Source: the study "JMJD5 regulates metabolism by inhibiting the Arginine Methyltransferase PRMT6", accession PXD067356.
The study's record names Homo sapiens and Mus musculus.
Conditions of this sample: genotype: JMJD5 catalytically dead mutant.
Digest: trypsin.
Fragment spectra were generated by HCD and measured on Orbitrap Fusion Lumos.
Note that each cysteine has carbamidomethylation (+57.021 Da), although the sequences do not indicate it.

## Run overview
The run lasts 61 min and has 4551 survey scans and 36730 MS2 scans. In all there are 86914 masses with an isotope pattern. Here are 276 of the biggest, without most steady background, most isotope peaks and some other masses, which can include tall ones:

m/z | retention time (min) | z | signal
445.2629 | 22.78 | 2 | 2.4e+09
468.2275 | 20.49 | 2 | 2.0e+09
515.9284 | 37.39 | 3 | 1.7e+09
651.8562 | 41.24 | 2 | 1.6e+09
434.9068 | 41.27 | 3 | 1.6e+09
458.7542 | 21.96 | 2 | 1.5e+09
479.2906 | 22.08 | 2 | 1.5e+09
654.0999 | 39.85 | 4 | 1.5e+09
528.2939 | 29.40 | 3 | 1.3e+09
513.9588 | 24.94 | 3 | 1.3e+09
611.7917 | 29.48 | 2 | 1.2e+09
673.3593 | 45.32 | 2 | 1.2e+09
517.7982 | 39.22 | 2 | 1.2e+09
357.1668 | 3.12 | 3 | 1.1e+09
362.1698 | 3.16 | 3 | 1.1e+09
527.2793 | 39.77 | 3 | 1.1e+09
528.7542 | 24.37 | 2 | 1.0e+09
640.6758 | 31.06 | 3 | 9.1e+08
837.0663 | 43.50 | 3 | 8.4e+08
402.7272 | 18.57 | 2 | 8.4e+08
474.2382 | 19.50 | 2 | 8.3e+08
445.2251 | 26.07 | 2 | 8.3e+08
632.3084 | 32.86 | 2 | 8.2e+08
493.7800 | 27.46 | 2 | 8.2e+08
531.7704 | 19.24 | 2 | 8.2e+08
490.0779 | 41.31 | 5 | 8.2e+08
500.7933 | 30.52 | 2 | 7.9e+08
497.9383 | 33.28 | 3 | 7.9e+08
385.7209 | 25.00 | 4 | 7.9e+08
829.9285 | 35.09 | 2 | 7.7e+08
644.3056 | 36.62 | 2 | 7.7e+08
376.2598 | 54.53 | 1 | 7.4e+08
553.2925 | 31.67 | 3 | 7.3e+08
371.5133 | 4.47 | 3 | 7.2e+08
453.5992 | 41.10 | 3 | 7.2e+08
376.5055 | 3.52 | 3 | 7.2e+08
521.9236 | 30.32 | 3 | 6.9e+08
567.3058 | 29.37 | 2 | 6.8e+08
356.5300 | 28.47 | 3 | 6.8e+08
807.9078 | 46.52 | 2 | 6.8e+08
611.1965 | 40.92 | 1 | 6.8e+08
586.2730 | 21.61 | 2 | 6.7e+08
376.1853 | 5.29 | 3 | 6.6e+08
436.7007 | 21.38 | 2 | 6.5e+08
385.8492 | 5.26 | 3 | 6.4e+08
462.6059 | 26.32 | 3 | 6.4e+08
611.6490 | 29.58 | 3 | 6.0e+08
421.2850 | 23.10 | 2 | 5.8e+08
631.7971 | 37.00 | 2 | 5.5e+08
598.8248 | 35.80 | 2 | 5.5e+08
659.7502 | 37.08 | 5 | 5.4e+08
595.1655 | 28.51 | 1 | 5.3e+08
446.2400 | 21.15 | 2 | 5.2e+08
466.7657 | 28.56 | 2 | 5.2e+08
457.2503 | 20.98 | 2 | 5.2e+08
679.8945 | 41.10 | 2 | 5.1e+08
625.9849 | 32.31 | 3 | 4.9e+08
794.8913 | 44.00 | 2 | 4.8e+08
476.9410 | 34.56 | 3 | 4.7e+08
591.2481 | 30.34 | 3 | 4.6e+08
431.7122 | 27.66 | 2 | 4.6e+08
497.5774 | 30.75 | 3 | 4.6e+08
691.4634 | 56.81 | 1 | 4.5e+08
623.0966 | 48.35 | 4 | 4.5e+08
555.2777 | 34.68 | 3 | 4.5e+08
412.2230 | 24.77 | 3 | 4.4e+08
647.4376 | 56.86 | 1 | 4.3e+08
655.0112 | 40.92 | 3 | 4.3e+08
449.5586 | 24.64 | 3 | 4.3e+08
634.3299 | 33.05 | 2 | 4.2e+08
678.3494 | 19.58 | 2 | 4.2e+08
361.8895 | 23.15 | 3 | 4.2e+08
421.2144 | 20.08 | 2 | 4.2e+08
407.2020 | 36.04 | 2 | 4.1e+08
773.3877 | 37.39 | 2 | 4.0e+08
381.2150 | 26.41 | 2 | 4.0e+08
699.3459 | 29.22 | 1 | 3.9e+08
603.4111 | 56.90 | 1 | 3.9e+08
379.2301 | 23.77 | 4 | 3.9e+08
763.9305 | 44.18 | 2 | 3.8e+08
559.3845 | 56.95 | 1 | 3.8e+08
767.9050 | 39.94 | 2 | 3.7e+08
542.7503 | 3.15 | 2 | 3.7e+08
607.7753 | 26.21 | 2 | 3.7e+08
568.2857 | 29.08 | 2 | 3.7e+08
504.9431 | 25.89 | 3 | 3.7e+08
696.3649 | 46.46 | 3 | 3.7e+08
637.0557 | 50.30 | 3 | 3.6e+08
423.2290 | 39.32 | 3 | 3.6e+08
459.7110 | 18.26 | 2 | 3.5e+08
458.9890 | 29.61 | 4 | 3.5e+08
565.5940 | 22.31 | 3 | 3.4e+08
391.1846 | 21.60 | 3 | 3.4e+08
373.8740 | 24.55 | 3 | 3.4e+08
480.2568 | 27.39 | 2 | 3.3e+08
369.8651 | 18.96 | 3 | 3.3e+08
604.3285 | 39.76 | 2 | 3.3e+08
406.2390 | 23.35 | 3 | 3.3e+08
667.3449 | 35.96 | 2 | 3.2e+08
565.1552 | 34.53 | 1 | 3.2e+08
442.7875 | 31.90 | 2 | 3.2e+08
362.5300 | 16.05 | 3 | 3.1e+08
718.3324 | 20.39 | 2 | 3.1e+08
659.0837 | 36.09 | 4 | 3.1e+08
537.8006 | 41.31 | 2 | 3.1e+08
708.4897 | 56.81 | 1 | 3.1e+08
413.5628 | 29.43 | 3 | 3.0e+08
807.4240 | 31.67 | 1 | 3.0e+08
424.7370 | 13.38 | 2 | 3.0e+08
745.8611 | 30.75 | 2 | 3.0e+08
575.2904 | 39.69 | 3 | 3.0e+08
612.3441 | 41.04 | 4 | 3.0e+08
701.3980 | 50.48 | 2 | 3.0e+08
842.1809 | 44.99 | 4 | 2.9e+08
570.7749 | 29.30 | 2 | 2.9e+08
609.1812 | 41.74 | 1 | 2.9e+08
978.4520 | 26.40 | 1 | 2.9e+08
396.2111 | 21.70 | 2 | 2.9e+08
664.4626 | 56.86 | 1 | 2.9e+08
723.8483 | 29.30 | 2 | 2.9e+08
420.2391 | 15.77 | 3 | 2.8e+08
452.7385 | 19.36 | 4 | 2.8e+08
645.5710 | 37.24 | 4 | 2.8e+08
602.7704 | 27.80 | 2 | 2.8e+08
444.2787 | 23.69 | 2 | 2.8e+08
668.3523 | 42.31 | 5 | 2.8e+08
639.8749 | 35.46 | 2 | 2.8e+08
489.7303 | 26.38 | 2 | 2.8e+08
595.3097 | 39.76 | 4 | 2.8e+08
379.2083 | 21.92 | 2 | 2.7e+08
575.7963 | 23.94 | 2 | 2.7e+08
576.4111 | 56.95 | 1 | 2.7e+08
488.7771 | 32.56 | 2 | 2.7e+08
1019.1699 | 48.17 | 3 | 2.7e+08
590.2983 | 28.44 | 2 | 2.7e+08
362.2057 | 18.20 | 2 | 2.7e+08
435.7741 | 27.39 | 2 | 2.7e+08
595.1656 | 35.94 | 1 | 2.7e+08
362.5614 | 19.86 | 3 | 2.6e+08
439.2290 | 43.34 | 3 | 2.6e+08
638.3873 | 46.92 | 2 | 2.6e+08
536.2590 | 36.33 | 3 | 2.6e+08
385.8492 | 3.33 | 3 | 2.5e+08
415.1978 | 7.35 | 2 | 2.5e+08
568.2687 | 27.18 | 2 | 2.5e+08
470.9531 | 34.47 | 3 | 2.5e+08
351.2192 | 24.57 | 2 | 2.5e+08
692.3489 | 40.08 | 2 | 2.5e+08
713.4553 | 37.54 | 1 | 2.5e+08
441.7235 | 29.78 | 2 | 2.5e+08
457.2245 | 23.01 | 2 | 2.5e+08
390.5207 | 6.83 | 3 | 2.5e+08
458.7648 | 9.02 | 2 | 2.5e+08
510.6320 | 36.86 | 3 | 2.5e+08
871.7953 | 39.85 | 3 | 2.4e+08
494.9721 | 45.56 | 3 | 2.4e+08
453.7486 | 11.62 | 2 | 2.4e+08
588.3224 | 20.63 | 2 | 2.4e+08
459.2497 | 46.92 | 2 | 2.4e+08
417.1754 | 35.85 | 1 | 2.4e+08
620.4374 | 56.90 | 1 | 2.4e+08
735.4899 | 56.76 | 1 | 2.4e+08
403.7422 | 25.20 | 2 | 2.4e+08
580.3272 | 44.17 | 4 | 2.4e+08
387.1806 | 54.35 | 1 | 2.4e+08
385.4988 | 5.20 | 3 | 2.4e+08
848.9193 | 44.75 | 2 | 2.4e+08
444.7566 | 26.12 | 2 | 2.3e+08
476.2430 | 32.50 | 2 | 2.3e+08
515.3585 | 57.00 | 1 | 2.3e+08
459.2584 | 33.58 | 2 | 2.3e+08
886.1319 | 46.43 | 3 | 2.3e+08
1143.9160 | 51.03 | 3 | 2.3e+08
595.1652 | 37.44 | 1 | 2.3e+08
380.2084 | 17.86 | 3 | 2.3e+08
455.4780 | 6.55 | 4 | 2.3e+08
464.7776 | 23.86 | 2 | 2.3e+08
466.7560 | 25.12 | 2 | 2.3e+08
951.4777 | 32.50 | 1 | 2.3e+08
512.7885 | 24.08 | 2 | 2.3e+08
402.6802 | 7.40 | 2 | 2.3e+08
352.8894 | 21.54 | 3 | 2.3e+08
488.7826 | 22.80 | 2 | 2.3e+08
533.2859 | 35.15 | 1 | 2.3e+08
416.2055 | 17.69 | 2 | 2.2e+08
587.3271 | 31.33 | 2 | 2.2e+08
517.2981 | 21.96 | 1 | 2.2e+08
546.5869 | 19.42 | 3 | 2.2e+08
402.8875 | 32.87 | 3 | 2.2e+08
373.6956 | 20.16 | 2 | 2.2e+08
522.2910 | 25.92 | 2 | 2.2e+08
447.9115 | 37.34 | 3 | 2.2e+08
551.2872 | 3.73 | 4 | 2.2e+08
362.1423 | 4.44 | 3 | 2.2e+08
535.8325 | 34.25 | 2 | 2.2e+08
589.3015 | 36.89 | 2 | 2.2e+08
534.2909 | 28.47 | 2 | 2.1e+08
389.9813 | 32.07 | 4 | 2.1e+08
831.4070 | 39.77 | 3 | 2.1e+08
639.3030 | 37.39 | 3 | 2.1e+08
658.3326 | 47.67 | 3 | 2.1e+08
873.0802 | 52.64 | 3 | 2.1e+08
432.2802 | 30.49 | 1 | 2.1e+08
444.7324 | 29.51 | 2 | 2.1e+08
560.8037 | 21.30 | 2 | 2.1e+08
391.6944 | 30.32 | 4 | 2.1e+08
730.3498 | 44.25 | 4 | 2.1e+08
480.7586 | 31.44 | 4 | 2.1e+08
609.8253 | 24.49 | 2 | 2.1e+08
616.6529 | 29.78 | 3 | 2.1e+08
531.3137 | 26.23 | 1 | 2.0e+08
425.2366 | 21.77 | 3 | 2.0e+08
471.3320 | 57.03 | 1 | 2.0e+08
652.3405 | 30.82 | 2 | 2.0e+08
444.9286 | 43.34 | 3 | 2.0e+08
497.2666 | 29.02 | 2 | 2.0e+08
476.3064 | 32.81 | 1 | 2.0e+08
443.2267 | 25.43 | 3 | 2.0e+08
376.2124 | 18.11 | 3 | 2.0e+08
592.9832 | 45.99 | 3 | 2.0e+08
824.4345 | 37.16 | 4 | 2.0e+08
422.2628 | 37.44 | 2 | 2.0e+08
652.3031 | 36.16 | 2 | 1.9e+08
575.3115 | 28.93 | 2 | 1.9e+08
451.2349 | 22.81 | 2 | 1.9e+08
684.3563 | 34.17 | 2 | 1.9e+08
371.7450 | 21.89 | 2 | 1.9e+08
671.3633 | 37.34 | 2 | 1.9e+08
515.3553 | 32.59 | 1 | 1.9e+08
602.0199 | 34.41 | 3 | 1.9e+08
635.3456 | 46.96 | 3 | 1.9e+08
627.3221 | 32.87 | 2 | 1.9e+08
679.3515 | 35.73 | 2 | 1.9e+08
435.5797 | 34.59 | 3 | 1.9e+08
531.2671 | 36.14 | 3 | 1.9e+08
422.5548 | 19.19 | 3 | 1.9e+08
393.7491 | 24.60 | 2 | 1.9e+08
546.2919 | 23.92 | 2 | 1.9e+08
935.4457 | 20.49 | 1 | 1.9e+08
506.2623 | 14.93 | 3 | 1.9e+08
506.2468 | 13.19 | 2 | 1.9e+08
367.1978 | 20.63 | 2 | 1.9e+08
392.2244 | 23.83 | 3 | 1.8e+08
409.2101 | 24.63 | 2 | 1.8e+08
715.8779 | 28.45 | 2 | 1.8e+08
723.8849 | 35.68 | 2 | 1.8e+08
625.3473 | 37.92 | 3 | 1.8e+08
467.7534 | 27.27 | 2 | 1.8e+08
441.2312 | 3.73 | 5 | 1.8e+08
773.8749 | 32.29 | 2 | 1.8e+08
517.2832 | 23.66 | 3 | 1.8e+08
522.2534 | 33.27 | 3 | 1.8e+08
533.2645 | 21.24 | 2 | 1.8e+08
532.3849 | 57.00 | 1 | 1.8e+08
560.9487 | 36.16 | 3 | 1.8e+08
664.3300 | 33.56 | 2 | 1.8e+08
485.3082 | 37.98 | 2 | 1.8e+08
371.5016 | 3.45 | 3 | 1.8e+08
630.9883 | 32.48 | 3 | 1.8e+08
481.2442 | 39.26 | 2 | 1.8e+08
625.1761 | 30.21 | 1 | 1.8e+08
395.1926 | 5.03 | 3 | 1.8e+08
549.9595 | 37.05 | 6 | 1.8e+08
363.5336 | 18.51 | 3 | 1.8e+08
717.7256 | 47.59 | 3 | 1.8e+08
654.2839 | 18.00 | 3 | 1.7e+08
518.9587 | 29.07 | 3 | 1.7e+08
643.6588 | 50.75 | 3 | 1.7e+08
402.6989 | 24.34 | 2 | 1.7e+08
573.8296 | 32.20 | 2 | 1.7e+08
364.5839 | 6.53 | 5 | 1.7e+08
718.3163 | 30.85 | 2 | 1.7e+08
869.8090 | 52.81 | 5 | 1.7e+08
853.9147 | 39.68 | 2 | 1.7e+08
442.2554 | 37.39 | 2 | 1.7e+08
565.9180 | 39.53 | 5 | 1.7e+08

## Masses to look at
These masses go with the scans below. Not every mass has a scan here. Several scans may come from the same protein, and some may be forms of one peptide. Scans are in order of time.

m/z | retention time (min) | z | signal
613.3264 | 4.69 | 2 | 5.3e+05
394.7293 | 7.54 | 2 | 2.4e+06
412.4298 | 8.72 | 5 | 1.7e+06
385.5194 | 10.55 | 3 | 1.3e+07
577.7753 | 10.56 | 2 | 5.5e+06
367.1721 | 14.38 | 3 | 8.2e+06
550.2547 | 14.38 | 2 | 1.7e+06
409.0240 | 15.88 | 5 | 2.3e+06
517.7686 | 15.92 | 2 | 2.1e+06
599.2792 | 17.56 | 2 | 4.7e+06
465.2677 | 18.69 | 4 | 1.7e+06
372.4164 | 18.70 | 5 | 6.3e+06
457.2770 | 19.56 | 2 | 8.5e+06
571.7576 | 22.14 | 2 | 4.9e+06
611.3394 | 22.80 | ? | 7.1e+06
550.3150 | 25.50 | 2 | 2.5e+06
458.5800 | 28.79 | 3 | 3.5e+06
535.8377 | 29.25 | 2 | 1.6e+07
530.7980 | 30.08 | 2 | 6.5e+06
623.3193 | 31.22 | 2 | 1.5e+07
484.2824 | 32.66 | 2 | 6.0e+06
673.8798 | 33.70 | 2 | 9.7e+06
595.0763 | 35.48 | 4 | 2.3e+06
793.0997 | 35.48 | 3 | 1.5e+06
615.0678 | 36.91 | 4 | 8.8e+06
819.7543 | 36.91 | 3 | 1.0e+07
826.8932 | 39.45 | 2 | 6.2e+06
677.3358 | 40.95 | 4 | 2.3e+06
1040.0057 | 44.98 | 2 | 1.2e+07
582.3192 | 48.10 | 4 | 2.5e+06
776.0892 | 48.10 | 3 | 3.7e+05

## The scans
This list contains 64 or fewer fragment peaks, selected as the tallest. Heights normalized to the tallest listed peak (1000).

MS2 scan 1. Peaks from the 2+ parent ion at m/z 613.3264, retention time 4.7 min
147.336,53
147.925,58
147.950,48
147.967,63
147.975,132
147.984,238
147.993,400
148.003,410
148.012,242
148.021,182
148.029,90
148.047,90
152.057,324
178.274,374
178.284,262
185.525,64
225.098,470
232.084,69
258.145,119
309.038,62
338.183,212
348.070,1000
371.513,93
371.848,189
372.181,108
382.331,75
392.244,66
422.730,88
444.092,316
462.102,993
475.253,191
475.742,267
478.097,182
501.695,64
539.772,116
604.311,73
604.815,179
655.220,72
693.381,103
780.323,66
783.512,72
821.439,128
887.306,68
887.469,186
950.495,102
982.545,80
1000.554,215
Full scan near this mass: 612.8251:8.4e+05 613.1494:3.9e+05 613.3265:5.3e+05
Possible sequences:
- SHLARQQQEK via the M+1 peak: secure
Assignments: 225.098 = b2, 258.145 = y2-H2O, 338.183 = b3, 475.253 = b8 2+, 539.772 = b9 2+, 604.311 = parent-NH3 2+, 604.815 = parent-NH3 2+ isotope, 693.381 = b6, 821.439 = b7, 887.469 = y7, 982.545 = y8-H2O, 1000.554 = y8

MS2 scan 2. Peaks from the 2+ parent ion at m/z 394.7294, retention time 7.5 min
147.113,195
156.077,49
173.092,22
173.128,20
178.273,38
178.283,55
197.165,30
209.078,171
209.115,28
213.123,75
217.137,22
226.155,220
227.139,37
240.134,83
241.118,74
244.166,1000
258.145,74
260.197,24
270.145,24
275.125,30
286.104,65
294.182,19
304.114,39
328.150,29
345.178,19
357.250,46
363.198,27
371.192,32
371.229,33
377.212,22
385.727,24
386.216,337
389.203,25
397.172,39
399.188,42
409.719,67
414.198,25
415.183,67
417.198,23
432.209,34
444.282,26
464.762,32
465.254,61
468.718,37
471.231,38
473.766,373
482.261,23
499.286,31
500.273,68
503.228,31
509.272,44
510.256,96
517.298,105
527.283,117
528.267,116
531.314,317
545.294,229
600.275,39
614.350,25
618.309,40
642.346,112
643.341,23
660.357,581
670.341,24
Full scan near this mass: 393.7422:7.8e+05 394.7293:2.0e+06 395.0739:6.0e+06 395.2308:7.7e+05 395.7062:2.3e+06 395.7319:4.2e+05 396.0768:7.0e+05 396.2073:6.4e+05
Possible sequences:
- KESSLPK: secure
Assignments: 147.113 = y1, 226.155 = y2-H2O, 227.139 = y2-NH3, 240.134 = b2-H2O, 241.118 = b2-NH3, 244.166 = y2, 258.145 = b2, 286.104 = internal ESS-H2O, 304.114 = internal ESS, 328.150 = b3-NH3, 345.178 = b3, 357.250 = y3, 385.727 = parent-H2O 2+, 386.216 = parent-NH3 2+, 414.198 = b4-H2O, 415.183 = b4-NH3, 417.198 = internal ESSL, 432.209 = b4, 444.282 = y4, 517.298 = a5, 527.283 = b5-H2O, 528.267 = b5-NH3, 531.314 = y5, 545.294 = b5, 614.350 = a6, 642.346 = b6, 660.357 = y6

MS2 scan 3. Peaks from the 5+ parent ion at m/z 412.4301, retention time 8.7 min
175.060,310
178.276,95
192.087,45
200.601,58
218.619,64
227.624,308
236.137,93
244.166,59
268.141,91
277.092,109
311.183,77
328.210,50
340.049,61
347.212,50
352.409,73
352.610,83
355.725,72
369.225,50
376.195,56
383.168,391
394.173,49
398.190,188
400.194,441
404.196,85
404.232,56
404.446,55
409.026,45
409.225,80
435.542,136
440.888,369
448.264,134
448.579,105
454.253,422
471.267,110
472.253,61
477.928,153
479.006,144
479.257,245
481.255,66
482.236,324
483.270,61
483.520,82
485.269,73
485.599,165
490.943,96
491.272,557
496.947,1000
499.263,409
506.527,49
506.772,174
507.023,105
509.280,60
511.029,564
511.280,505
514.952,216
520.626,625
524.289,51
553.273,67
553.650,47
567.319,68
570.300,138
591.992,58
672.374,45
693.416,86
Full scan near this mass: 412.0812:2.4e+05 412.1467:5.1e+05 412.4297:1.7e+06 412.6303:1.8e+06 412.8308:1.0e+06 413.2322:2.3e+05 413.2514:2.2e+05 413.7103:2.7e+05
Possible sequences:
- QRDVAQARTHANPRGRPK: secure
Assignments: 192.087 = b3-NH3 2+, 200.601 = b3 2+, 244.166 = y2, 268.141 = b2-NH3, 311.183 = internal PRG, 347.212 = y6-NH3 2+, 355.725 = y6 2+, 376.195 = b7-H2O 2+, 383.168 = b3-NH3, 400.194 = b3, 404.232 = y7-NH3 2+, 409.026 = parent-NH3 5+, 409.225 = parent-NH3 5+ isotope, 448.264 = y8 2+, 471.267 = a4, 481.255 = b4-H2O, 482.236 = b4-NH3, 496.947 = y13 3+, 499.263 = b4, 520.626 = y14 3+, 553.273 = b5-NH3, 553.650 = y15 3+, 567.319 = y10 2+, 570.300 = b5, 591.992 = y16 3+, 672.374 = y12-NH3 2+, 693.416 = y6-NH3

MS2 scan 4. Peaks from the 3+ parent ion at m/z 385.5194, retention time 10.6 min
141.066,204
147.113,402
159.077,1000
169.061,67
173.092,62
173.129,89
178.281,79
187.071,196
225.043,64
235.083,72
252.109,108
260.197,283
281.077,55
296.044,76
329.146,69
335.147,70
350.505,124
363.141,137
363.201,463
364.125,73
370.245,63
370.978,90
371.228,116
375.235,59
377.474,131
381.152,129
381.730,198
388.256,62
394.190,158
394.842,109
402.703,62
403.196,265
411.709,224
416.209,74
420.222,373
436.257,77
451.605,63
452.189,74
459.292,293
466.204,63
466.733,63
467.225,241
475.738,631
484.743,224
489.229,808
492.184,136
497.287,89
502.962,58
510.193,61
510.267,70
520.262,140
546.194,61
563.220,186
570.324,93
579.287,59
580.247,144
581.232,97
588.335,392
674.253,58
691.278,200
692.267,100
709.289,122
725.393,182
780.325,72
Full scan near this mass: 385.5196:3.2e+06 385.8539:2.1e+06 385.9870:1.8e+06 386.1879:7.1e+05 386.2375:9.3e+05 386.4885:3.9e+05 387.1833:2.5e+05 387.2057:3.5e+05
Possible sequences:
- DAENHEAQLK: secure
Assignments: 147.113 = y1, 159.077 = a2, 169.061 = b2-H2O, 187.071 = b2, 252.109 = internal NH, 260.197 = y2, 329.146 = internal EAQ, 363.141 = internal ENH-H2O, 363.201 = y6 2+, 370.245 = y3-H2O, 371.228 = y3-NH3, 381.152 = internal ENH, 388.256 = y3, 411.709 = y7-NH3 2+, 420.222 = y7 2+, 452.189 = internal AENH, 459.292 = y4, 466.204 = internal HEAQ, 475.738 = y8-H2O 2+, 484.743 = y8 2+, 510.193 = internal ENHE, 520.262 = y9 2+, 570.324 = y5-H2O, 588.335 = y5, 725.393 = y6

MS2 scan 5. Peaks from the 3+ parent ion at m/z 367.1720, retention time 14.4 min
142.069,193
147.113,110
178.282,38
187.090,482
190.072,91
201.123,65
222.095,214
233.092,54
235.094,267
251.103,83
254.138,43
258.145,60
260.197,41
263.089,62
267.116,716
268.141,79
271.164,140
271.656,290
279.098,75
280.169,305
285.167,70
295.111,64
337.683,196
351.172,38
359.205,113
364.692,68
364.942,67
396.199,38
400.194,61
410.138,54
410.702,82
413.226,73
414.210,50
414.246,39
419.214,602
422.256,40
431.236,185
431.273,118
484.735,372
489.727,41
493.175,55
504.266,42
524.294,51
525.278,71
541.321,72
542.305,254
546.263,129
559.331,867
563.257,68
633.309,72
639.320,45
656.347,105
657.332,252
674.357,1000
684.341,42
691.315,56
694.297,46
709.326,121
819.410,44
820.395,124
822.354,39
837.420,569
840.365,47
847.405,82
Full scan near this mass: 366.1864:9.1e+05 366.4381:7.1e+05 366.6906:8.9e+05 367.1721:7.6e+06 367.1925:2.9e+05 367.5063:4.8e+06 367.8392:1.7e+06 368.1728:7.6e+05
Possible sequences:
- MMYDQRQK: secure
Assignments: 147.113 = y1, 235.094 = a2, 251.103 = internal YD-CO, 258.145 = y2-NH3, 263.089 = b2, 267.116 = internal MY-CO, 271.656 = y4-NH3 2+, 279.098 = internal YD, 280.169 = y4 2+, 285.167 = internal QR, 295.111 = internal MY, 337.683 = y5 2+, 400.194 = internal DQR, 410.138 = internal MYD, 410.702 = y6-NH3 2+, 413.226 = internal QRQ, 414.246 = y3-NH3, 419.214 = y6 2+, 431.273 = y3, 484.735 = y7 2+, 541.321 = y4-H2O, 542.305 = y4-NH3, 559.331 = y4, 563.257 = internal YDQR, 656.347 = y5-H2O, 657.332 = y5-NH3, 674.357 = y5, 819.410 = y6-H2O, 820.395 = y6-NH3, 837.420 = y6

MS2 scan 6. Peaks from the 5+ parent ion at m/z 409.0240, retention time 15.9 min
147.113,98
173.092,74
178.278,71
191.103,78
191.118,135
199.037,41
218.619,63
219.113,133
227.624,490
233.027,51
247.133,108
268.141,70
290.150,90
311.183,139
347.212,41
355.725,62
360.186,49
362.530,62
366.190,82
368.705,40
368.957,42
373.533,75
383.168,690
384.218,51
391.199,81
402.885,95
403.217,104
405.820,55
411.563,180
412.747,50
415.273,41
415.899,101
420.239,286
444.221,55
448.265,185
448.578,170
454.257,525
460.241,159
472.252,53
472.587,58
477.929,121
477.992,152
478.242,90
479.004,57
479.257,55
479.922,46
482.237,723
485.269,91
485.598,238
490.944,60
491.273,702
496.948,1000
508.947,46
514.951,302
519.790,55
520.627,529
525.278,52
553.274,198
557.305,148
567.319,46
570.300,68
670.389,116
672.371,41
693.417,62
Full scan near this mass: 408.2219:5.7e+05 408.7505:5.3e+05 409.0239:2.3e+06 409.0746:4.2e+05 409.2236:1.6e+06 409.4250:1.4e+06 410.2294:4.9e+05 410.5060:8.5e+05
Against scan 3, this peptide measures about 17.03 Da lighter. Shared peaks include that scan's y6 2+, y8 2+, y10 2+, y13 3+ and y14 3+. Shifted by that mass: that scan's b3 to 383.168, b4 to 482.237, b5 to 553.274.
Possible sequences:
- [-17.0265]-QRDVAQARTHANPRGRPK: secure
Assignments: 147.113 = y1, 268.141 = b2, 311.183 = internal PRG, 347.212 = y6-NH3 2+, 355.725 = y6 2+, 383.168 = b3, 412.747 = y7 2+, 448.265 = y8 2+, 454.257 = y12 3+, 482.237 = b4, 496.948 = y13 3+, 520.627 = y14 3+, 525.278 = a5, 553.274 = b5, 567.319 = y10 2+, 672.371 = y12-NH3 2+, 693.417 = y6-NH3

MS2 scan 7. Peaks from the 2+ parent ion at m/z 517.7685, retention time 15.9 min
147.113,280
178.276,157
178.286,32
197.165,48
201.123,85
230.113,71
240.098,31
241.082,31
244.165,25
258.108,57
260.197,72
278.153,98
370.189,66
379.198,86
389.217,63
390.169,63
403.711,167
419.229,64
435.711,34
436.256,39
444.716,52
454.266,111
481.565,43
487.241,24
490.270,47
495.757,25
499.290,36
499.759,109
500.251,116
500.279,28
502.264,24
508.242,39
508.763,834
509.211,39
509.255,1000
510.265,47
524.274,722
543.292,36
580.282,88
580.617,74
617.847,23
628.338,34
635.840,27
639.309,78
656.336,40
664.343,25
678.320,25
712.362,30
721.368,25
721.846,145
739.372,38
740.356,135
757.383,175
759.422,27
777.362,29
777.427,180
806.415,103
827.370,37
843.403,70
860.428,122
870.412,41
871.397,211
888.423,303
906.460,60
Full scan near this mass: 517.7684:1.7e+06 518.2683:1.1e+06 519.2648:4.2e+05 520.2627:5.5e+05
Possible sequences:
- QELRETMK: secure
Assignments: 147.113 = y1, 230.113 = a2, 240.098 = b2-H2O, 241.082 = b2-NH3, 258.108 = b2, 278.153 = y2, 370.189 = b6-H2O 2+, 379.198 = y3, 389.217 = y6 2+, 435.711 = b7-H2O 2+, 444.716 = b7 2+, 500.279 = internal LRET, 508.242 = y4, 508.763 = parent-H2O 2+, 509.255 = parent-NH3 2+, 510.265 = b4-NH3, 628.338 = a5, 639.309 = b5-NH3, 656.336 = b5, 664.343 = y5, 739.372 = b6-H2O, 740.356 = b6-NH3, 757.383 = b6, 759.422 = y6-H2O, 777.427 = y6, 860.428 = a7, 870.412 = b7-H2O, 871.397 = b7-NH3, 888.423 = b7

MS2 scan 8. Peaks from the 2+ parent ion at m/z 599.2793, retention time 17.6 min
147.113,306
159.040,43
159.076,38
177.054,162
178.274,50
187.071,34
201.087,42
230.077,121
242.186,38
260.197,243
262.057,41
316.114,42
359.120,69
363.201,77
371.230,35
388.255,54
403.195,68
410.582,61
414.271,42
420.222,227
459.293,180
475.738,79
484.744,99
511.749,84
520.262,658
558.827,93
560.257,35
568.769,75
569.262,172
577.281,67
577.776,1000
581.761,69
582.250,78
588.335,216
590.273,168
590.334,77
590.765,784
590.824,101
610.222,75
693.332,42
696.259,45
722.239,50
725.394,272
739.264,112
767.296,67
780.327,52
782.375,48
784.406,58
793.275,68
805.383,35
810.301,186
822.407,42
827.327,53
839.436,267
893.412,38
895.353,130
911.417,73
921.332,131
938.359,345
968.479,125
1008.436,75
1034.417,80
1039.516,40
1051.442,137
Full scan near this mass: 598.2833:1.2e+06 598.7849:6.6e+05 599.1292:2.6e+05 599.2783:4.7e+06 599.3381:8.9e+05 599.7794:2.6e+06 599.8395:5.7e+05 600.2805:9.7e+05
Against scan 4, the neutral mass is about 43.01 Da heavier. Recurring here: that scan's y3, y4, y5, y6, y6 2+, y7 2+, y8 2+ and y9 2+. Moved by the same mass: scan 4's b2 to 230.077.
Possible sequences:
- [+43.0058]-DAENHEAQLK: probable
Assignments: 147.113 = y1, 159.040 = b1, 201.087 = internal AE, 230.077 = b2, 242.186 = y2-H2O, 260.197 = y2, 359.120 = b3, 363.201 = y6 2+, 371.230 = y3-NH3, 388.255 = y3, 420.222 = y7 2+, 459.293 = y4, 475.738 = y8-H2O 2+, 484.744 = y8 2+, 511.749 = y9-NH3 2+, 520.262 = y9 2+, 588.335 = y5, 590.273 = parent-H2O 2+, 590.765 = parent-NH3 2+, 610.222 = b5, 722.239 = b6-NH3, 725.394 = y6, 739.264 = b6, 793.275 = b7-NH3, 810.301 = b7, 822.407 = y7-NH3, 839.436 = y7, 921.332 = b8-NH3, 938.359 = b8, 968.479 = y8, 1034.417 = b9-NH3, 1039.516 = y9, 1051.442 = b9

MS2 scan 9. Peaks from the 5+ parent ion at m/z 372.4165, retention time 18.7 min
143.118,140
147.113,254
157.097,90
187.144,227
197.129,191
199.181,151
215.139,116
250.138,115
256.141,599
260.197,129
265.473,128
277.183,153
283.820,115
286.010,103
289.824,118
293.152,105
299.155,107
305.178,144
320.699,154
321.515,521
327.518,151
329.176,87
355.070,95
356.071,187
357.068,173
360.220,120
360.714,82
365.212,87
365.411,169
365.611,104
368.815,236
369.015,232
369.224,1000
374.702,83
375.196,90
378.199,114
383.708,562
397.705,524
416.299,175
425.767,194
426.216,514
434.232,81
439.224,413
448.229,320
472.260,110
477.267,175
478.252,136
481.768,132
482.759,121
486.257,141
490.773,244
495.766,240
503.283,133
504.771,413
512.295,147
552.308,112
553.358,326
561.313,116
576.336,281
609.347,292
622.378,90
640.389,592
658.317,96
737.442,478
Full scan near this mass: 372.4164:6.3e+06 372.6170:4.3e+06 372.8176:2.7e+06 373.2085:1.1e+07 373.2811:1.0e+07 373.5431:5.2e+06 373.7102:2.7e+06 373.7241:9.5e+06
Possible sequences:
- EGRRASHTLLPSHRLK: secure
Assignments: 147.113 = y1, 187.144 = internal TL-CO, 197.129 = internal TL-H2O, 215.139 = internal TL, 250.138 = b4 2+, 260.197 = y2, 265.473 = b7 3+, 277.183 = y4 2+, 299.155 = b8 3+, 320.699 = y5 2+, 329.176 = b6 2+, 360.220 = y6-H2O 2+, 360.714 = y6-NH3 2+, 368.815 = parent-H2O 5+, 369.015 = parent-NH3 5+, 369.224 = y6 2+, 397.705 = b7 2+, 416.299 = y3, 425.767 = y7 2+, 439.224 = b8-H2O 2+, 448.229 = b8 2+, 478.252 = internal PSHR, 495.766 = b9-H2O 2+, 504.771 = b9 2+, 553.358 = y4, 561.313 = b10 2+, 622.378 = y5-H2O, 640.389 = y5, 737.442 = y6

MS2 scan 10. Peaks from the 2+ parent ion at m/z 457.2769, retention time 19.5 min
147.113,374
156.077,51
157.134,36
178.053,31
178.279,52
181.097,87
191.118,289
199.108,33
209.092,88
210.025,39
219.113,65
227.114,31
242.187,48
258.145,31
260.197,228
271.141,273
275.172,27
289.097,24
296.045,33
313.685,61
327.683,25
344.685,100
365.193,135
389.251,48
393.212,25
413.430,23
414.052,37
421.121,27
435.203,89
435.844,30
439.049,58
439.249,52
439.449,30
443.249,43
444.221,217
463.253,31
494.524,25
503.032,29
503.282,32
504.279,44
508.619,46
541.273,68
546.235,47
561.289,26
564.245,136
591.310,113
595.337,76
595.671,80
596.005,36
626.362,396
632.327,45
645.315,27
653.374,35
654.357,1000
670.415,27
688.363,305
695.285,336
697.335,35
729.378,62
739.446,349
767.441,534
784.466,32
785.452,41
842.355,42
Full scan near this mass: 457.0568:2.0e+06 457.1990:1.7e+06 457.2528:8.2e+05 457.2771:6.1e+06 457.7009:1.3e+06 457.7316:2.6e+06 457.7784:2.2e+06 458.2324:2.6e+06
Possible sequences:
- SREAPILK: secure
Assignments: 147.113 = y1, 227.114 = b2-NH3, 242.187 = y2-H2O, 260.197 = y2, 271.141 = b5 2+, 327.683 = b6 2+, 444.221 = b4, 541.273 = b5, 626.362 = a6, 654.357 = b6, 670.415 = y6, 739.446 = a7, 767.441 = b7

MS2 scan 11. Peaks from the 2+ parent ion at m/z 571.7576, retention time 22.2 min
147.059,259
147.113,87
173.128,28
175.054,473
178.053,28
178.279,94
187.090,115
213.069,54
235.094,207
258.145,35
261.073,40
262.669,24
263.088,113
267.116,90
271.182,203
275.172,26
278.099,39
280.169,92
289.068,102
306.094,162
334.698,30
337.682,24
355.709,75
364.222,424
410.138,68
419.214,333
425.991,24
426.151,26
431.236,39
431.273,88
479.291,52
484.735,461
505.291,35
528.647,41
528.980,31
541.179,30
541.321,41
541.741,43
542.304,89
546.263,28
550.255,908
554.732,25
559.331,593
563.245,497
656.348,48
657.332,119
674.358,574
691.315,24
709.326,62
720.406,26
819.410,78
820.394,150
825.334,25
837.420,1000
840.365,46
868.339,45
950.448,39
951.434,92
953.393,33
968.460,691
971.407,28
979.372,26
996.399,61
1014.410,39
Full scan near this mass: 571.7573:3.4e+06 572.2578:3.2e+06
Compared with scan 5, this peptide measures about 43.01 Da heavier. Shared peaks include that scan's y3, y4, y4 2+, y5, y5 2+, y6, y6 2+ and y7 2+. Moved by the same mass: that scan's b2 to 306.094.
Possible sequences:
- [+43.0058]-MMYDQRQK: probable
Assignments: 147.059 = a1, 147.113 = y1, 175.054 = b1, 258.145 = y2-NH3, 275.172 = y2, 278.099 = a2, 280.169 = y4 2+, 306.094 = b2, 337.682 = y5 2+, 410.138 = internal MYD, 419.214 = y6 2+, 431.273 = y3, 484.735 = y7 2+, 541.321 = y4-H2O, 542.304 = y4-NH3, 559.331 = y4, 563.245 = parent-NH3 2+, 656.348 = y5-H2O, 657.332 = y5-NH3, 674.358 = y5, 819.410 = y6-H2O, 820.394 = y6-NH3, 837.420 = y6, 868.339 = b6, 950.448 = y7-H2O, 951.434 = y7-NH3, 968.460 = y7, 979.372 = b7-NH3, 996.399 = b7

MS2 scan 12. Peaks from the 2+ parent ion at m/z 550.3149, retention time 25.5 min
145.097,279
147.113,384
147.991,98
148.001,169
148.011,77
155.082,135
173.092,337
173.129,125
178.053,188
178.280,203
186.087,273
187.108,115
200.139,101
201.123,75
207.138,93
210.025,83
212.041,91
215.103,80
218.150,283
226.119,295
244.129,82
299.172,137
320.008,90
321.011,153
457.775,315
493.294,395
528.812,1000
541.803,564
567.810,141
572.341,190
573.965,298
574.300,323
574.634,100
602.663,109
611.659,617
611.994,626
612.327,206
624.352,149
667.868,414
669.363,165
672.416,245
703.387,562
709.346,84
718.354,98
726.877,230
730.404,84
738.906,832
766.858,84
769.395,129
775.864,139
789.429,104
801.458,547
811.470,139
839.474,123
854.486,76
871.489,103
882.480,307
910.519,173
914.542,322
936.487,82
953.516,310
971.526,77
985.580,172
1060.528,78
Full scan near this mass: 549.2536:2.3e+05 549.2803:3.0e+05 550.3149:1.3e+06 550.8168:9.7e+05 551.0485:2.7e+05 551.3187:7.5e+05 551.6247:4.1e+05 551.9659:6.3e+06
Possible sequences:
- [+43.0058]-AALEQRGLAK: probable
Assignments: 147.113 = y1, 186.087 = b2, 200.139 = y2-H2O, 201.123 = y2-NH3, 218.150 = y2, 299.172 = b3, 457.775 = y8 2+, 493.294 = y9 2+, 541.803 = parent-NH3 2+, 672.416 = y6, 769.395 = b7, 801.458 = y7, 854.486 = a8, 882.480 = b8, 914.542 = y8, 936.487 = b9-NH3, 953.516 = b9, 985.580 = y9

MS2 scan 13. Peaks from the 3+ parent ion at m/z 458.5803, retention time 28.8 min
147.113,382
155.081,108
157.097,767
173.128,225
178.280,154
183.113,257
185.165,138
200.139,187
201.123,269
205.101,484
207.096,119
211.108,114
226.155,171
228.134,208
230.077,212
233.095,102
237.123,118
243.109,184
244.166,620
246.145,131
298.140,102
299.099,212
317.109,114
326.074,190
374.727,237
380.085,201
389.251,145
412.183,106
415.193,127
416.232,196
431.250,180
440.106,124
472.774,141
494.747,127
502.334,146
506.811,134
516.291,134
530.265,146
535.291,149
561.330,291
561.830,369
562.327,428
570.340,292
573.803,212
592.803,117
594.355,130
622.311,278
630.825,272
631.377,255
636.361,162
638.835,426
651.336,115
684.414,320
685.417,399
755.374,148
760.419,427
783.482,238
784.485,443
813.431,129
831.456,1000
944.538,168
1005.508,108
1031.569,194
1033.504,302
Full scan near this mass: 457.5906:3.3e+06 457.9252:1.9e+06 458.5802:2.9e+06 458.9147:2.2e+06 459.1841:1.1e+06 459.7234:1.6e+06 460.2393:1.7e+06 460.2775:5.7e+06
Possible sequences:
- LNDSIAEELNKK: secure
Assignments: 147.113 = y1, 200.139 = a2, 211.108 = b2-NH3, 228.134 = b2, 299.099 = internal NDS-H2O, 317.109 = internal NDS, 389.251 = y3, 412.183 = b4-H2O, 416.232 = y7 2+, 472.774 = y8 2+, 502.334 = y4, 516.291 = y9 2+, 573.803 = y10 2+, 622.311 = y11-NH3 2+, 630.825 = y11 2+, 631.377 = y5, 760.419 = y6, 831.456 = y7, 944.538 = y8, 1031.569 = y9

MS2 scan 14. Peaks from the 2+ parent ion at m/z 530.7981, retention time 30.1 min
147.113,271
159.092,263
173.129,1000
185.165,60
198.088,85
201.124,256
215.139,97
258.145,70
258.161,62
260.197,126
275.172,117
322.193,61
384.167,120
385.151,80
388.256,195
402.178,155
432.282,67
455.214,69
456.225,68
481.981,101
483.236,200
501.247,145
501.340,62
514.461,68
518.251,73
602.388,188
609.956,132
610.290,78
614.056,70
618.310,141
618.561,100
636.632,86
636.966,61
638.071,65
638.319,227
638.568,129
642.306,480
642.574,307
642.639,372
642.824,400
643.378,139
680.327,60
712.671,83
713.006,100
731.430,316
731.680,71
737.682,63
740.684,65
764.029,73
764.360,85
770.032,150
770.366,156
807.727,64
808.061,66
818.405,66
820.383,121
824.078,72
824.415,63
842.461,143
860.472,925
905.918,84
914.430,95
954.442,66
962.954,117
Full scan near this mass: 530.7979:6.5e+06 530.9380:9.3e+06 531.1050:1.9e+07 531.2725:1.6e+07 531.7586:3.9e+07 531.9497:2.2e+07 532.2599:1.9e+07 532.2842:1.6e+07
Possible sequences:
- SLEETIIQK: secure
Assignments: 147.113 = y1, 173.129 = a2, 201.124 = b2, 258.145 = y2-NH3, 275.172 = y2, 388.256 = y3, 501.340 = y4, 602.388 = y5, 731.430 = y6, 842.461 = y7-H2O, 860.472 = y7

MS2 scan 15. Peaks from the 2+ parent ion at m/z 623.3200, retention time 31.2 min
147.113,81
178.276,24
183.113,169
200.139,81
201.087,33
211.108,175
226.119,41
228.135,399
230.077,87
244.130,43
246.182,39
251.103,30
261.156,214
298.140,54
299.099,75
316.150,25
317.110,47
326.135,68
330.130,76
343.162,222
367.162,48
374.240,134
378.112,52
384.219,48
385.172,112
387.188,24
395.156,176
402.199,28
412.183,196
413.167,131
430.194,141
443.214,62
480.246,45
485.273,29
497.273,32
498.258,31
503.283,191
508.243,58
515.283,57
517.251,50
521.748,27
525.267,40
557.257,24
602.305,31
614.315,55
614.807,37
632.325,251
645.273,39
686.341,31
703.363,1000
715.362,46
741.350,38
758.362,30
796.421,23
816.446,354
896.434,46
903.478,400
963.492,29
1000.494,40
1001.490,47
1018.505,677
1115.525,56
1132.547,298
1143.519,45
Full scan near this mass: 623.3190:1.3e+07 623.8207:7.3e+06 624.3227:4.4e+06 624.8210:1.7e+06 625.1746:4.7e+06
Relative to scan 13, the neutral mass is about 128.09 Da lighter. Shared peaks include scan 13's b2 and y1. Shifted by that mass: that scan's y3 to 261.156 (y2 here), y4 to 374.240 (y3 here), y5 to 503.283 (y4 here), y6 to 632.325 (y5 here), y7 to 703.363 (y6 here).
Possible sequences:
- LNDSIAEELNK: secure
Assignments: 147.113 = y1, 200.139 = a2, 201.087 = internal AE, 211.108 = b2-NH3, 228.135 = b2, 230.077 = internal ND, 244.130 = y2-NH3, 261.156 = y2, 298.140 = internal DSI-H2O, 299.099 = internal NDS-H2O, 316.150 = internal DSI, 317.110 = internal NDS, 326.135 = b3-NH3, 330.130 = internal AEE, 343.162 = b3, 374.240 = y3, 387.188 = internal DSIA, 402.199 = a4, 412.183 = b4-H2O, 413.167 = b4-NH3, 430.194 = b4, 443.214 = internal IAEE, 485.273 = y4-H2O, 503.283 = y4, 525.267 = b5-H2O, 614.315 = b6, 614.807 = parent-NH3 2+, 632.325 = y5, 686.341 = y6-NH3, 703.363 = y6, 816.446 = y7, 903.478 = y8, 1000.494 = y9-H2O, 1001.490 = y9-H2O isotope, 1018.505 = y9, 1115.525 = y10-NH3, 1132.547 = y10

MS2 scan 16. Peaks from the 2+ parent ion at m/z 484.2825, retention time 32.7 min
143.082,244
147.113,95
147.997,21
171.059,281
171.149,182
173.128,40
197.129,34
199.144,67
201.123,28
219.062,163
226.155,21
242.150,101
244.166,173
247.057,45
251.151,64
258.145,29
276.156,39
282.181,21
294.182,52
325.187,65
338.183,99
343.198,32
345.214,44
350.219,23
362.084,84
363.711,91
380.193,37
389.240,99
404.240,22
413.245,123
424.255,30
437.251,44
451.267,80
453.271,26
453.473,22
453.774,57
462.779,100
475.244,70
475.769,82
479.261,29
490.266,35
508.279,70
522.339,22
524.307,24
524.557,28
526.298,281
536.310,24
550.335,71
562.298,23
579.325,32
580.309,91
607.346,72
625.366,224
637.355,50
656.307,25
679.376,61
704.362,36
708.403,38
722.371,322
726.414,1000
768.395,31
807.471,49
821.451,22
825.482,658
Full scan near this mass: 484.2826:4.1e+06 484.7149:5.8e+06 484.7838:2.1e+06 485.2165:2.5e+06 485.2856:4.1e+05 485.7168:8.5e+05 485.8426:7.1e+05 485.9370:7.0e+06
Possible sequences:
- [+43.0058]-VVTVHLEK: favoured
Assignments: 143.082 = b1, 147.113 = y1, 173.128 = internal VT-CO, 201.123 = internal VT, 242.150 = b2, 251.151 = internal HL, 258.145 = y2-H2O, 276.156 = y2, 325.187 = b3-H2O, 338.183 = internal TVH, 343.198 = b3, 350.219 = internal VHL, 363.711 = y6 2+, 380.193 = internal HLE, 389.240 = y3, 404.240 = y7-H2O 2+, 413.245 = y7 2+, 424.255 = b4-H2O, 437.251 = internal VTVH, 451.267 = internal TVHL, 475.769 = parent-NH3 2+, 479.261 = internal VHLE, 526.298 = y4, 579.325 = b5, 625.366 = y5, 708.403 = y6-H2O, 726.414 = y6, 807.471 = y7-H2O, 821.451 = b7, 825.482 = y7

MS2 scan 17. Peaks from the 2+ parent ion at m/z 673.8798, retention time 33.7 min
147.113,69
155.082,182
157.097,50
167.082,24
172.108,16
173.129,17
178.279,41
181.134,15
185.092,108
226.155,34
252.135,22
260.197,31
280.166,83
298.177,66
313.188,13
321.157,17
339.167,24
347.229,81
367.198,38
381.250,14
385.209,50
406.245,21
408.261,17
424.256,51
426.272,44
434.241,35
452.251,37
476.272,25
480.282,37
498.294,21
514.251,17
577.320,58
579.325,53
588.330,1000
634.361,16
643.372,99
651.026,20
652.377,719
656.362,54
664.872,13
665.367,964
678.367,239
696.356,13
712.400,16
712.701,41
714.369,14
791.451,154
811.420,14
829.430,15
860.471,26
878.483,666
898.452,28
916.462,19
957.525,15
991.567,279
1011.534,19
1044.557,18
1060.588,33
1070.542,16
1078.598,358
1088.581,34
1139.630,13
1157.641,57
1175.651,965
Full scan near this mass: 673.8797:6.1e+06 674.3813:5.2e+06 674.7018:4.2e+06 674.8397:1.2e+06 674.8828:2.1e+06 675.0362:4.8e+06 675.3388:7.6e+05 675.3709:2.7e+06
Possible sequences:
- [+43.0058]-KPSISITTESLK: probable
Assignments: 147.113 = y1, 157.097 = internal PS-CO, 167.082 = internal PS-H2O, 172.108 = b1, 185.092 = internal PS, 252.135 = b2-NH3, 260.197 = y2, 280.166 = internal PSI-H2O, 298.177 = internal PSI, 339.167 = b3-NH3, 347.229 = y3, 385.209 = internal PSIS, 452.251 = b4-NH3, 476.272 = y4, 498.294 = internal PSISI, 577.320 = y5, 579.325 = y11-H2O 2+, 588.330 = y11 2+, 664.872 = parent-H2O 2+, 665.367 = parent-NH3 2+, 678.367 = y6, 791.451 = y7, 860.471 = y8-H2O, 878.483 = y8, 991.567 = y9, 1060.588 = y10-H2O, 1070.542 = b10-NH3, 1078.598 = y10, 1157.641 = y11-H2O, 1175.651 = y11

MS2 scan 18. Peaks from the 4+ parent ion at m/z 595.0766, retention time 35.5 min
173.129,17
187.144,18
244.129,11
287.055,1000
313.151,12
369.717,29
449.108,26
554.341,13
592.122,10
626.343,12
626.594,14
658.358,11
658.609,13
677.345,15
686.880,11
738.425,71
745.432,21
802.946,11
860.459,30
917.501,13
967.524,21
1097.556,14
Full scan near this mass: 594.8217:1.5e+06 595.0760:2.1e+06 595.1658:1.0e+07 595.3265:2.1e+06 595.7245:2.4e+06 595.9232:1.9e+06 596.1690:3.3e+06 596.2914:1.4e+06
Possible sequences:
- SGVSITIDDPVRTAQVPSPPRGK: probable
Assignments: 244.129 = b3, 313.151 = b4-H2O, 369.717 = y7 2+, 554.341 = y5, 738.425 = y7, 745.432 = y14 2+, 802.946 = y15 2+, 860.459 = y16 2+, 967.524 = y18 2+

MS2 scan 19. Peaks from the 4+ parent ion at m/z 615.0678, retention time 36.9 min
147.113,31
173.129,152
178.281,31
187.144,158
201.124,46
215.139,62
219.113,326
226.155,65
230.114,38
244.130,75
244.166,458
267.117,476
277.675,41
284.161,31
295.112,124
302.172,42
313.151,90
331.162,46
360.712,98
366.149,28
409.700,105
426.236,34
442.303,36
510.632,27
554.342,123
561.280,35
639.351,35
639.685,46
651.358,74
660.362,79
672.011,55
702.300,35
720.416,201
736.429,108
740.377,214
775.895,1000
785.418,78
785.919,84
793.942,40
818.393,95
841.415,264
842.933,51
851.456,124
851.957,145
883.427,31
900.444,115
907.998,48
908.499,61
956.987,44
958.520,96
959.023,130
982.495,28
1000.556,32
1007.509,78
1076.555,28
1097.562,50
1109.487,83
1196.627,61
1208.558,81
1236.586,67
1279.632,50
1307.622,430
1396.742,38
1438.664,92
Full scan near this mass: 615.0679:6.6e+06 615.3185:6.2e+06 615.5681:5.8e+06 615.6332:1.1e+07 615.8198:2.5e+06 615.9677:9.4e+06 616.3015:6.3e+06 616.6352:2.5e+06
Against scan 18, this peptide measures about 79.96 Da heavier. Recurring here: scan 18's b3 and y5. Shifted by that mass, divided by the ion's charge: scan 18's y7 to 818.393, y7 2+ to 409.700, y14 2+ to 785.418, y15 2+ to 842.933, y16 2+ to 900.444.
Possible sequences:
- SGVSITIDDPVRTAQVPS[+79.9663]PPRGK: probable
Assignments: 147.113 = y1, 244.130 = b3, 277.675 = y5 2+, 284.161 = internal SIT-H2O, 302.172 = internal SIT, 313.151 = b4-H2O, 331.162 = b4, 360.712 = y7-H3PO4 2+, 409.700 = y7 2+, 426.236 = b5-H2O, 554.342 = y5, 672.011 = y18 3+, 720.416 = y7-H3PO4, 736.429 = y14-H3PO4 2+, 785.418 = y14 2+, 785.919 = y14 2+ isotope, 793.942 = y15-H3PO4 2+, 818.393 = y7, 842.933 = y15 2+, 851.456 = y16-H3PO4 2+, 851.957 = y16-H3PO4 2+ isotope, 900.444 = y16 2+, 907.998 = y17-H3PO4 2+, 908.499 = y17-H3PO4 2+ isotope, 956.987 = y17 2+, 958.520 = y18-H3PO4 2+, 959.023 = y18-H3PO4 2+ isotope, 1007.509 = y18 2+

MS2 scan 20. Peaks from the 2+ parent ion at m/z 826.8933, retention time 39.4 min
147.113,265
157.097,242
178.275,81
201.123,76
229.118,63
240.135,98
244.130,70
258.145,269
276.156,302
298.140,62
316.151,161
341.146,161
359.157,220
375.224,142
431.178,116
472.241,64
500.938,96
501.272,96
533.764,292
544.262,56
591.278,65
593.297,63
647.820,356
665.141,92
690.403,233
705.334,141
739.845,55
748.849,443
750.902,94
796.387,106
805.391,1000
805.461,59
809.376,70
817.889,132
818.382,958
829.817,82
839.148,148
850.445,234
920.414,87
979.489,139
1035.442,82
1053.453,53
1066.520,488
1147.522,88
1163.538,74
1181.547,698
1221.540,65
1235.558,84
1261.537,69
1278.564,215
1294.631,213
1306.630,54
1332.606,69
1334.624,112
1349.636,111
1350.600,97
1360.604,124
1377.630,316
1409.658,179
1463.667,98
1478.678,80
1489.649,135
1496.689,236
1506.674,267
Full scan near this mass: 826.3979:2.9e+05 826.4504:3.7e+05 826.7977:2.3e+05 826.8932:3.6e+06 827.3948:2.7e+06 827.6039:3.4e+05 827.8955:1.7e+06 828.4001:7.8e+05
Possible sequences:
- [+43.0058]-LSDLDSETRSMVEK: favoured
Assignments: 147.113 = y1, 157.097 = b1, 201.123 = internal DL-CO, 229.118 = internal DL, 244.130 = b2, 258.145 = y2-H2O, 276.156 = y2, 298.140 = internal SDL-H2O, 316.151 = internal SDL, 341.146 = b3-H2O, 359.157 = b3, 375.224 = y3, 431.178 = internal SDLD, 472.241 = b4, 533.764 = y9 2+, 591.278 = y10 2+, 593.297 = y5, 647.820 = y11 2+, 705.334 = y12 2+, 739.845 = y13-H2O 2+, 748.849 = y13 2+, 817.889 = parent-H2O 2+, 818.382 = parent-NH3 2+, 850.445 = y7, 979.489 = y8, 1066.520 = y9, 1147.522 = b10, 1163.538 = y10-H2O, 1181.547 = y10, 1261.537 = b11-NH3, 1278.564 = b11, 1294.631 = y11, 1349.636 = a12, 1360.604 = b12-NH3, 1377.630 = b12, 1409.658 = y12, 1478.678 = y13-H2O, 1489.649 = b13-NH3, 1496.689 = y13, 1506.674 = b13

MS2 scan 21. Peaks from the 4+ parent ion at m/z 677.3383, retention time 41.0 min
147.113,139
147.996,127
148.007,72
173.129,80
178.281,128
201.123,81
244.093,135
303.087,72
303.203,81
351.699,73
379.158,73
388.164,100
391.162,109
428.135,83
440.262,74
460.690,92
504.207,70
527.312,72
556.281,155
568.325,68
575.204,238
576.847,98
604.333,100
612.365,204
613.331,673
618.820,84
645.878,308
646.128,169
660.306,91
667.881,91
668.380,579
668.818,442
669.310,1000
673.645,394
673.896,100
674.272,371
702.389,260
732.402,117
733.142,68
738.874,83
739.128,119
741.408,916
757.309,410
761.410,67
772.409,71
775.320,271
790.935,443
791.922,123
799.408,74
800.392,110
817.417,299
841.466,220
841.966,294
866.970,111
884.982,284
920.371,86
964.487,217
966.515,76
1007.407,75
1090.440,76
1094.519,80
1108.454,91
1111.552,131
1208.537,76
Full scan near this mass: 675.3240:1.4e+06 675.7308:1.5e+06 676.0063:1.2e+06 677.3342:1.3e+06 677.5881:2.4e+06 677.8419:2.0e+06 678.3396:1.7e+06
Possible sequences:
- [+43.0058]-SHCFVTYSTVEEAVATRTALHGVK: favoured
Assignments: 147.113 = y1, 173.129 = internal VT-CO, 201.123 = internal VT, 303.203 = y3, 379.158 = b6-H2O 2+, 388.164 = b6 2+, 428.135 = b3, 440.262 = y4, 460.690 = b7-H2O 2+, 504.207 = b8-H2O 2+, 527.312 = y10 2+, 575.204 = b4, 576.847 = y11 2+, 612.365 = y12 2+, 667.881 = y13-H2O 2+, 674.272 = b5, 732.402 = y14-H2O 2+, 741.408 = y14 2+, 757.309 = b6-H2O, 775.320 = b6, 790.935 = y15 2+, 841.466 = y16 2+, 841.966 = y16 2+ isotope, 884.982 = y17 2+, 920.371 = b7-H2O, 966.515 = y18 2+, 1007.407 = b8-H2O, 1108.454 = b9-H2O

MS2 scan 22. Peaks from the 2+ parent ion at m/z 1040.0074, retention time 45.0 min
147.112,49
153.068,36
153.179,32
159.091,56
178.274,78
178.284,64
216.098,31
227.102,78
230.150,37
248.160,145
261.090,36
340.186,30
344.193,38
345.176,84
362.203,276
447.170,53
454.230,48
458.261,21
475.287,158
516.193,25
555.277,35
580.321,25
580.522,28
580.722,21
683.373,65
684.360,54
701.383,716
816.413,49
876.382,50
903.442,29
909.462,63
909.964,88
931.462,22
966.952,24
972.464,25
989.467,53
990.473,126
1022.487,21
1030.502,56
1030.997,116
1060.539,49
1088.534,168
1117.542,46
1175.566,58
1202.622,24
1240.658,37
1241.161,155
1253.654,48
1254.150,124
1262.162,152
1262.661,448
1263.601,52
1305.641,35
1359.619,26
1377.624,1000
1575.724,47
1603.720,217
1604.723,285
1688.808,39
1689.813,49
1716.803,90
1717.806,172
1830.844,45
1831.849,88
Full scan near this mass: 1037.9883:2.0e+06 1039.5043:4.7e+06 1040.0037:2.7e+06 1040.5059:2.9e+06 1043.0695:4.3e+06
Possible sequences:
- MEWWSRLVSSDPEINTK via the M+1 peak: secure
Assignments: 147.112 = y1, 159.091 = immonium W, 216.098 = internal NT, 227.102 = internal PE, 230.150 = y2-H2O, 248.160 = y2, 261.090 = b2, 340.186 = internal PEI, 344.193 = y3-H2O, 345.176 = y3-NH3, 362.203 = y3, 447.170 = b3, 454.230 = internal PEIN, 458.261 = y4-NH3, 475.287 = y4, 555.277 = internal PEINT, 683.373 = y6-H2O, 684.360 = y6-NH3, 701.383 = y6, 816.413 = y7, 876.382 = b6, 903.442 = y8, 909.462 = y15 2+, 909.964 = y15 2+ isotope, 972.464 = y9-H2O, 989.467 = b7, 990.473 = y9, 1030.502 = parent-H2O 2+, 1030.997 = parent-NH3 2+, 1060.539 = a8, 1088.534 = b8, 1175.566 = b9, 1202.622 = y11, 1359.619 = b11-H2O, 1377.624 = b11, 1575.724 = a13, 1603.720 = b13, 1604.723 = b13 isotope, 1688.808 = a14, 1689.813 = a14 isotope, 1716.803 = b14, 1717.806 = b14 isotope, 1830.844 = b15, 1831.849 = b15 isotope

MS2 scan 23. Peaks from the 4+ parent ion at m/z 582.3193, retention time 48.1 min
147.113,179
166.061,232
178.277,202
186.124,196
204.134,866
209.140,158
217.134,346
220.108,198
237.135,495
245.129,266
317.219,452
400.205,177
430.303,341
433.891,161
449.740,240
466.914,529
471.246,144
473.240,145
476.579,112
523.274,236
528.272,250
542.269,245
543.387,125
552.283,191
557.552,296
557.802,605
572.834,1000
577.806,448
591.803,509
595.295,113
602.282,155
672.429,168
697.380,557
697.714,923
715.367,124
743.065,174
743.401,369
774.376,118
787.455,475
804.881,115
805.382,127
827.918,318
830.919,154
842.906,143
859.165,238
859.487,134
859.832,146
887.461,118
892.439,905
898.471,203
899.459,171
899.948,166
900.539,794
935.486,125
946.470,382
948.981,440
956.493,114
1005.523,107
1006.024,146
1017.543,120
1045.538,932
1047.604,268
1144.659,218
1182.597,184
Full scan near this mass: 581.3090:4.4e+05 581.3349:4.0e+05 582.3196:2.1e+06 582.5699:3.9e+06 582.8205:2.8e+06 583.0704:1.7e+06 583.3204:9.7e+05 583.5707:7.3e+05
Possible sequences:
- VHFRCVVFHPFLDEILIGK: secure
Assignments: 147.113 = y1, 186.124 = y2-H2O, 204.134 = y2, 209.140 = a2, 217.134 = internal PF-CO, 237.135 = b2, 245.129 = internal PF, 317.219 = y3, 400.205 = b6 2+, 430.303 = y4, 449.740 = b7 2+, 471.246 = internal LDEI, 473.240 = internal PFLD, 523.274 = b8 2+, 543.387 = y5, 552.283 = b13 3+, 557.552 = y18 4+, 557.802 = y18 4+ isotope, 572.834 = y10 2+, 591.803 = b9 2+, 595.295 = b14 3+, 602.282 = internal PFLDE, 672.429 = y6, 697.380 = y17 3+, 697.714 = y17 3+ isotope, 715.367 = internal PFLDEI, 743.065 = y18 3+, 743.401 = y18 3+ isotope, 787.455 = y7, 827.918 = b13 2+, 892.439 = b14 2+, 898.471 = b7, 900.539 = y8, 948.981 = b15 2+, 1005.523 = b16 2+, 1006.024 = b16 2+ isotope, 1017.543 = a8, 1045.538 = b8, 1047.604 = y9, 1144.659 = y10, 1182.597 = b9

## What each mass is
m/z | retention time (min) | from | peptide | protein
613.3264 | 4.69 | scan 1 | SHLARQQQEK via the M+1 peak | ACIN1
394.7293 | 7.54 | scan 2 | KESSLPK | ACIN1
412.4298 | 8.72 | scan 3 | QRDVAQARTHANPRGRPK | ACIN1
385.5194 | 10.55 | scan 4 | DAENHEAQLK | NUDC
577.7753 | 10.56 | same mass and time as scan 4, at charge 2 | DAENHEAQLK | NUDC
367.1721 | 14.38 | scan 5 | MMYDQRQK | NUDC
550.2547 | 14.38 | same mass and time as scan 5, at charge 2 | MMYDQRQK | NUDC
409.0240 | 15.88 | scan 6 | [-17.0265]-QRDVAQARTHANPRGRPK | ACIN1
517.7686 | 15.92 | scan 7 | QELRETMK | POLR3G
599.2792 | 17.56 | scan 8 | [+43.0058]-DAENHEAQLK | NUDC
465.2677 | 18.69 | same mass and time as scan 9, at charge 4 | EGRRASHTLLPSHRLK | ACIN1
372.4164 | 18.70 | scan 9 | EGRRASHTLLPSHRLK | ACIN1
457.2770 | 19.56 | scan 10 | SREAPILK | ACIN1
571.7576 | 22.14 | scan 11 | [+43.0058]-MMYDQRQK | NUDC
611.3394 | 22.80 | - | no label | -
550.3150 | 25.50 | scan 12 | [+43.0058]-AALEQRGLAK | ACIN1
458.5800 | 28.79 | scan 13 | LNDSIAEELNKK | POLR3H
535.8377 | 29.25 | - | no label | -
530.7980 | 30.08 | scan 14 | SLEETIIQK | GBF1
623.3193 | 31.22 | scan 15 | LNDSIAEELNK | POLR3H
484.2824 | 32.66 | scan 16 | [+43.0058]-VVTVHLEK (uncertain) | NUDC, if the peptide is right
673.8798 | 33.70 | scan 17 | [+43.0058]-KPSISITTESLK | ACIN1
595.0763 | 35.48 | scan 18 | SGVSITIDDPVRTAQVPSPPRGK | ACIN1
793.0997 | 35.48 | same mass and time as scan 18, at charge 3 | SGVSITIDDPVRTAQVPSPPRGK | ACIN1
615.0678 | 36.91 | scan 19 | SGVSITIDDPVRTAQVPS[+79.9663]PPRGK | ACIN1
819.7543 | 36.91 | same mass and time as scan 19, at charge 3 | SGVSITIDDPVRTAQVPS[+79.9663]PPRGK | ACIN1
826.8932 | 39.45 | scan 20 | [+43.0058]-LSDLDSETRSMVEK (uncertain) | NUDC, if the peptide is right
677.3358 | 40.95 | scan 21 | [+43.0058]-SHCFVTYSTVEEAVATRTALHGVK (uncertain) | ACIN1, if the peptide is right
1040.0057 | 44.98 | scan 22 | MEWWSRLVSSDPEINTK via the M+1 peak | NUDC
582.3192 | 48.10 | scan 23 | VHFRCVVFHPFLDEILIGK | POLR3H
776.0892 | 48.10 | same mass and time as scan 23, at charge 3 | VHFRCVVFHPFLDEILIGK | POLR3H

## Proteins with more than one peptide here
- Scans 1, 2, 3, 6, 9, 10, 12, 17, 18 and 19: 8 peptides of Apoptotic chromatin condensation inducer in the nucleus (ACIN1, Q9UKV3). These scans cover residues 82-91, 295-302, 350-359, 556-571, 611-628, 812-818, 861-872 and 987-1009 of its 1341 residues. Scan 21 may belong here too.
- Scans 4, 5, 8, 11 and 22: 3 peptides of Nuclear migration protein nudC (NUDC, Q9Y266). These scans cover residues 124-133, 251-267 and 290-297 of its 331 residues. Scans 16 and 20 may belong here too.
- Scans 13, 15 and 23: 3 peptides of DNA-directed RNA polymerase III subunit RPC8 (POLR3H, Q9Y535). These scans cover residues 22-33 and 70-88 of its 204 residues.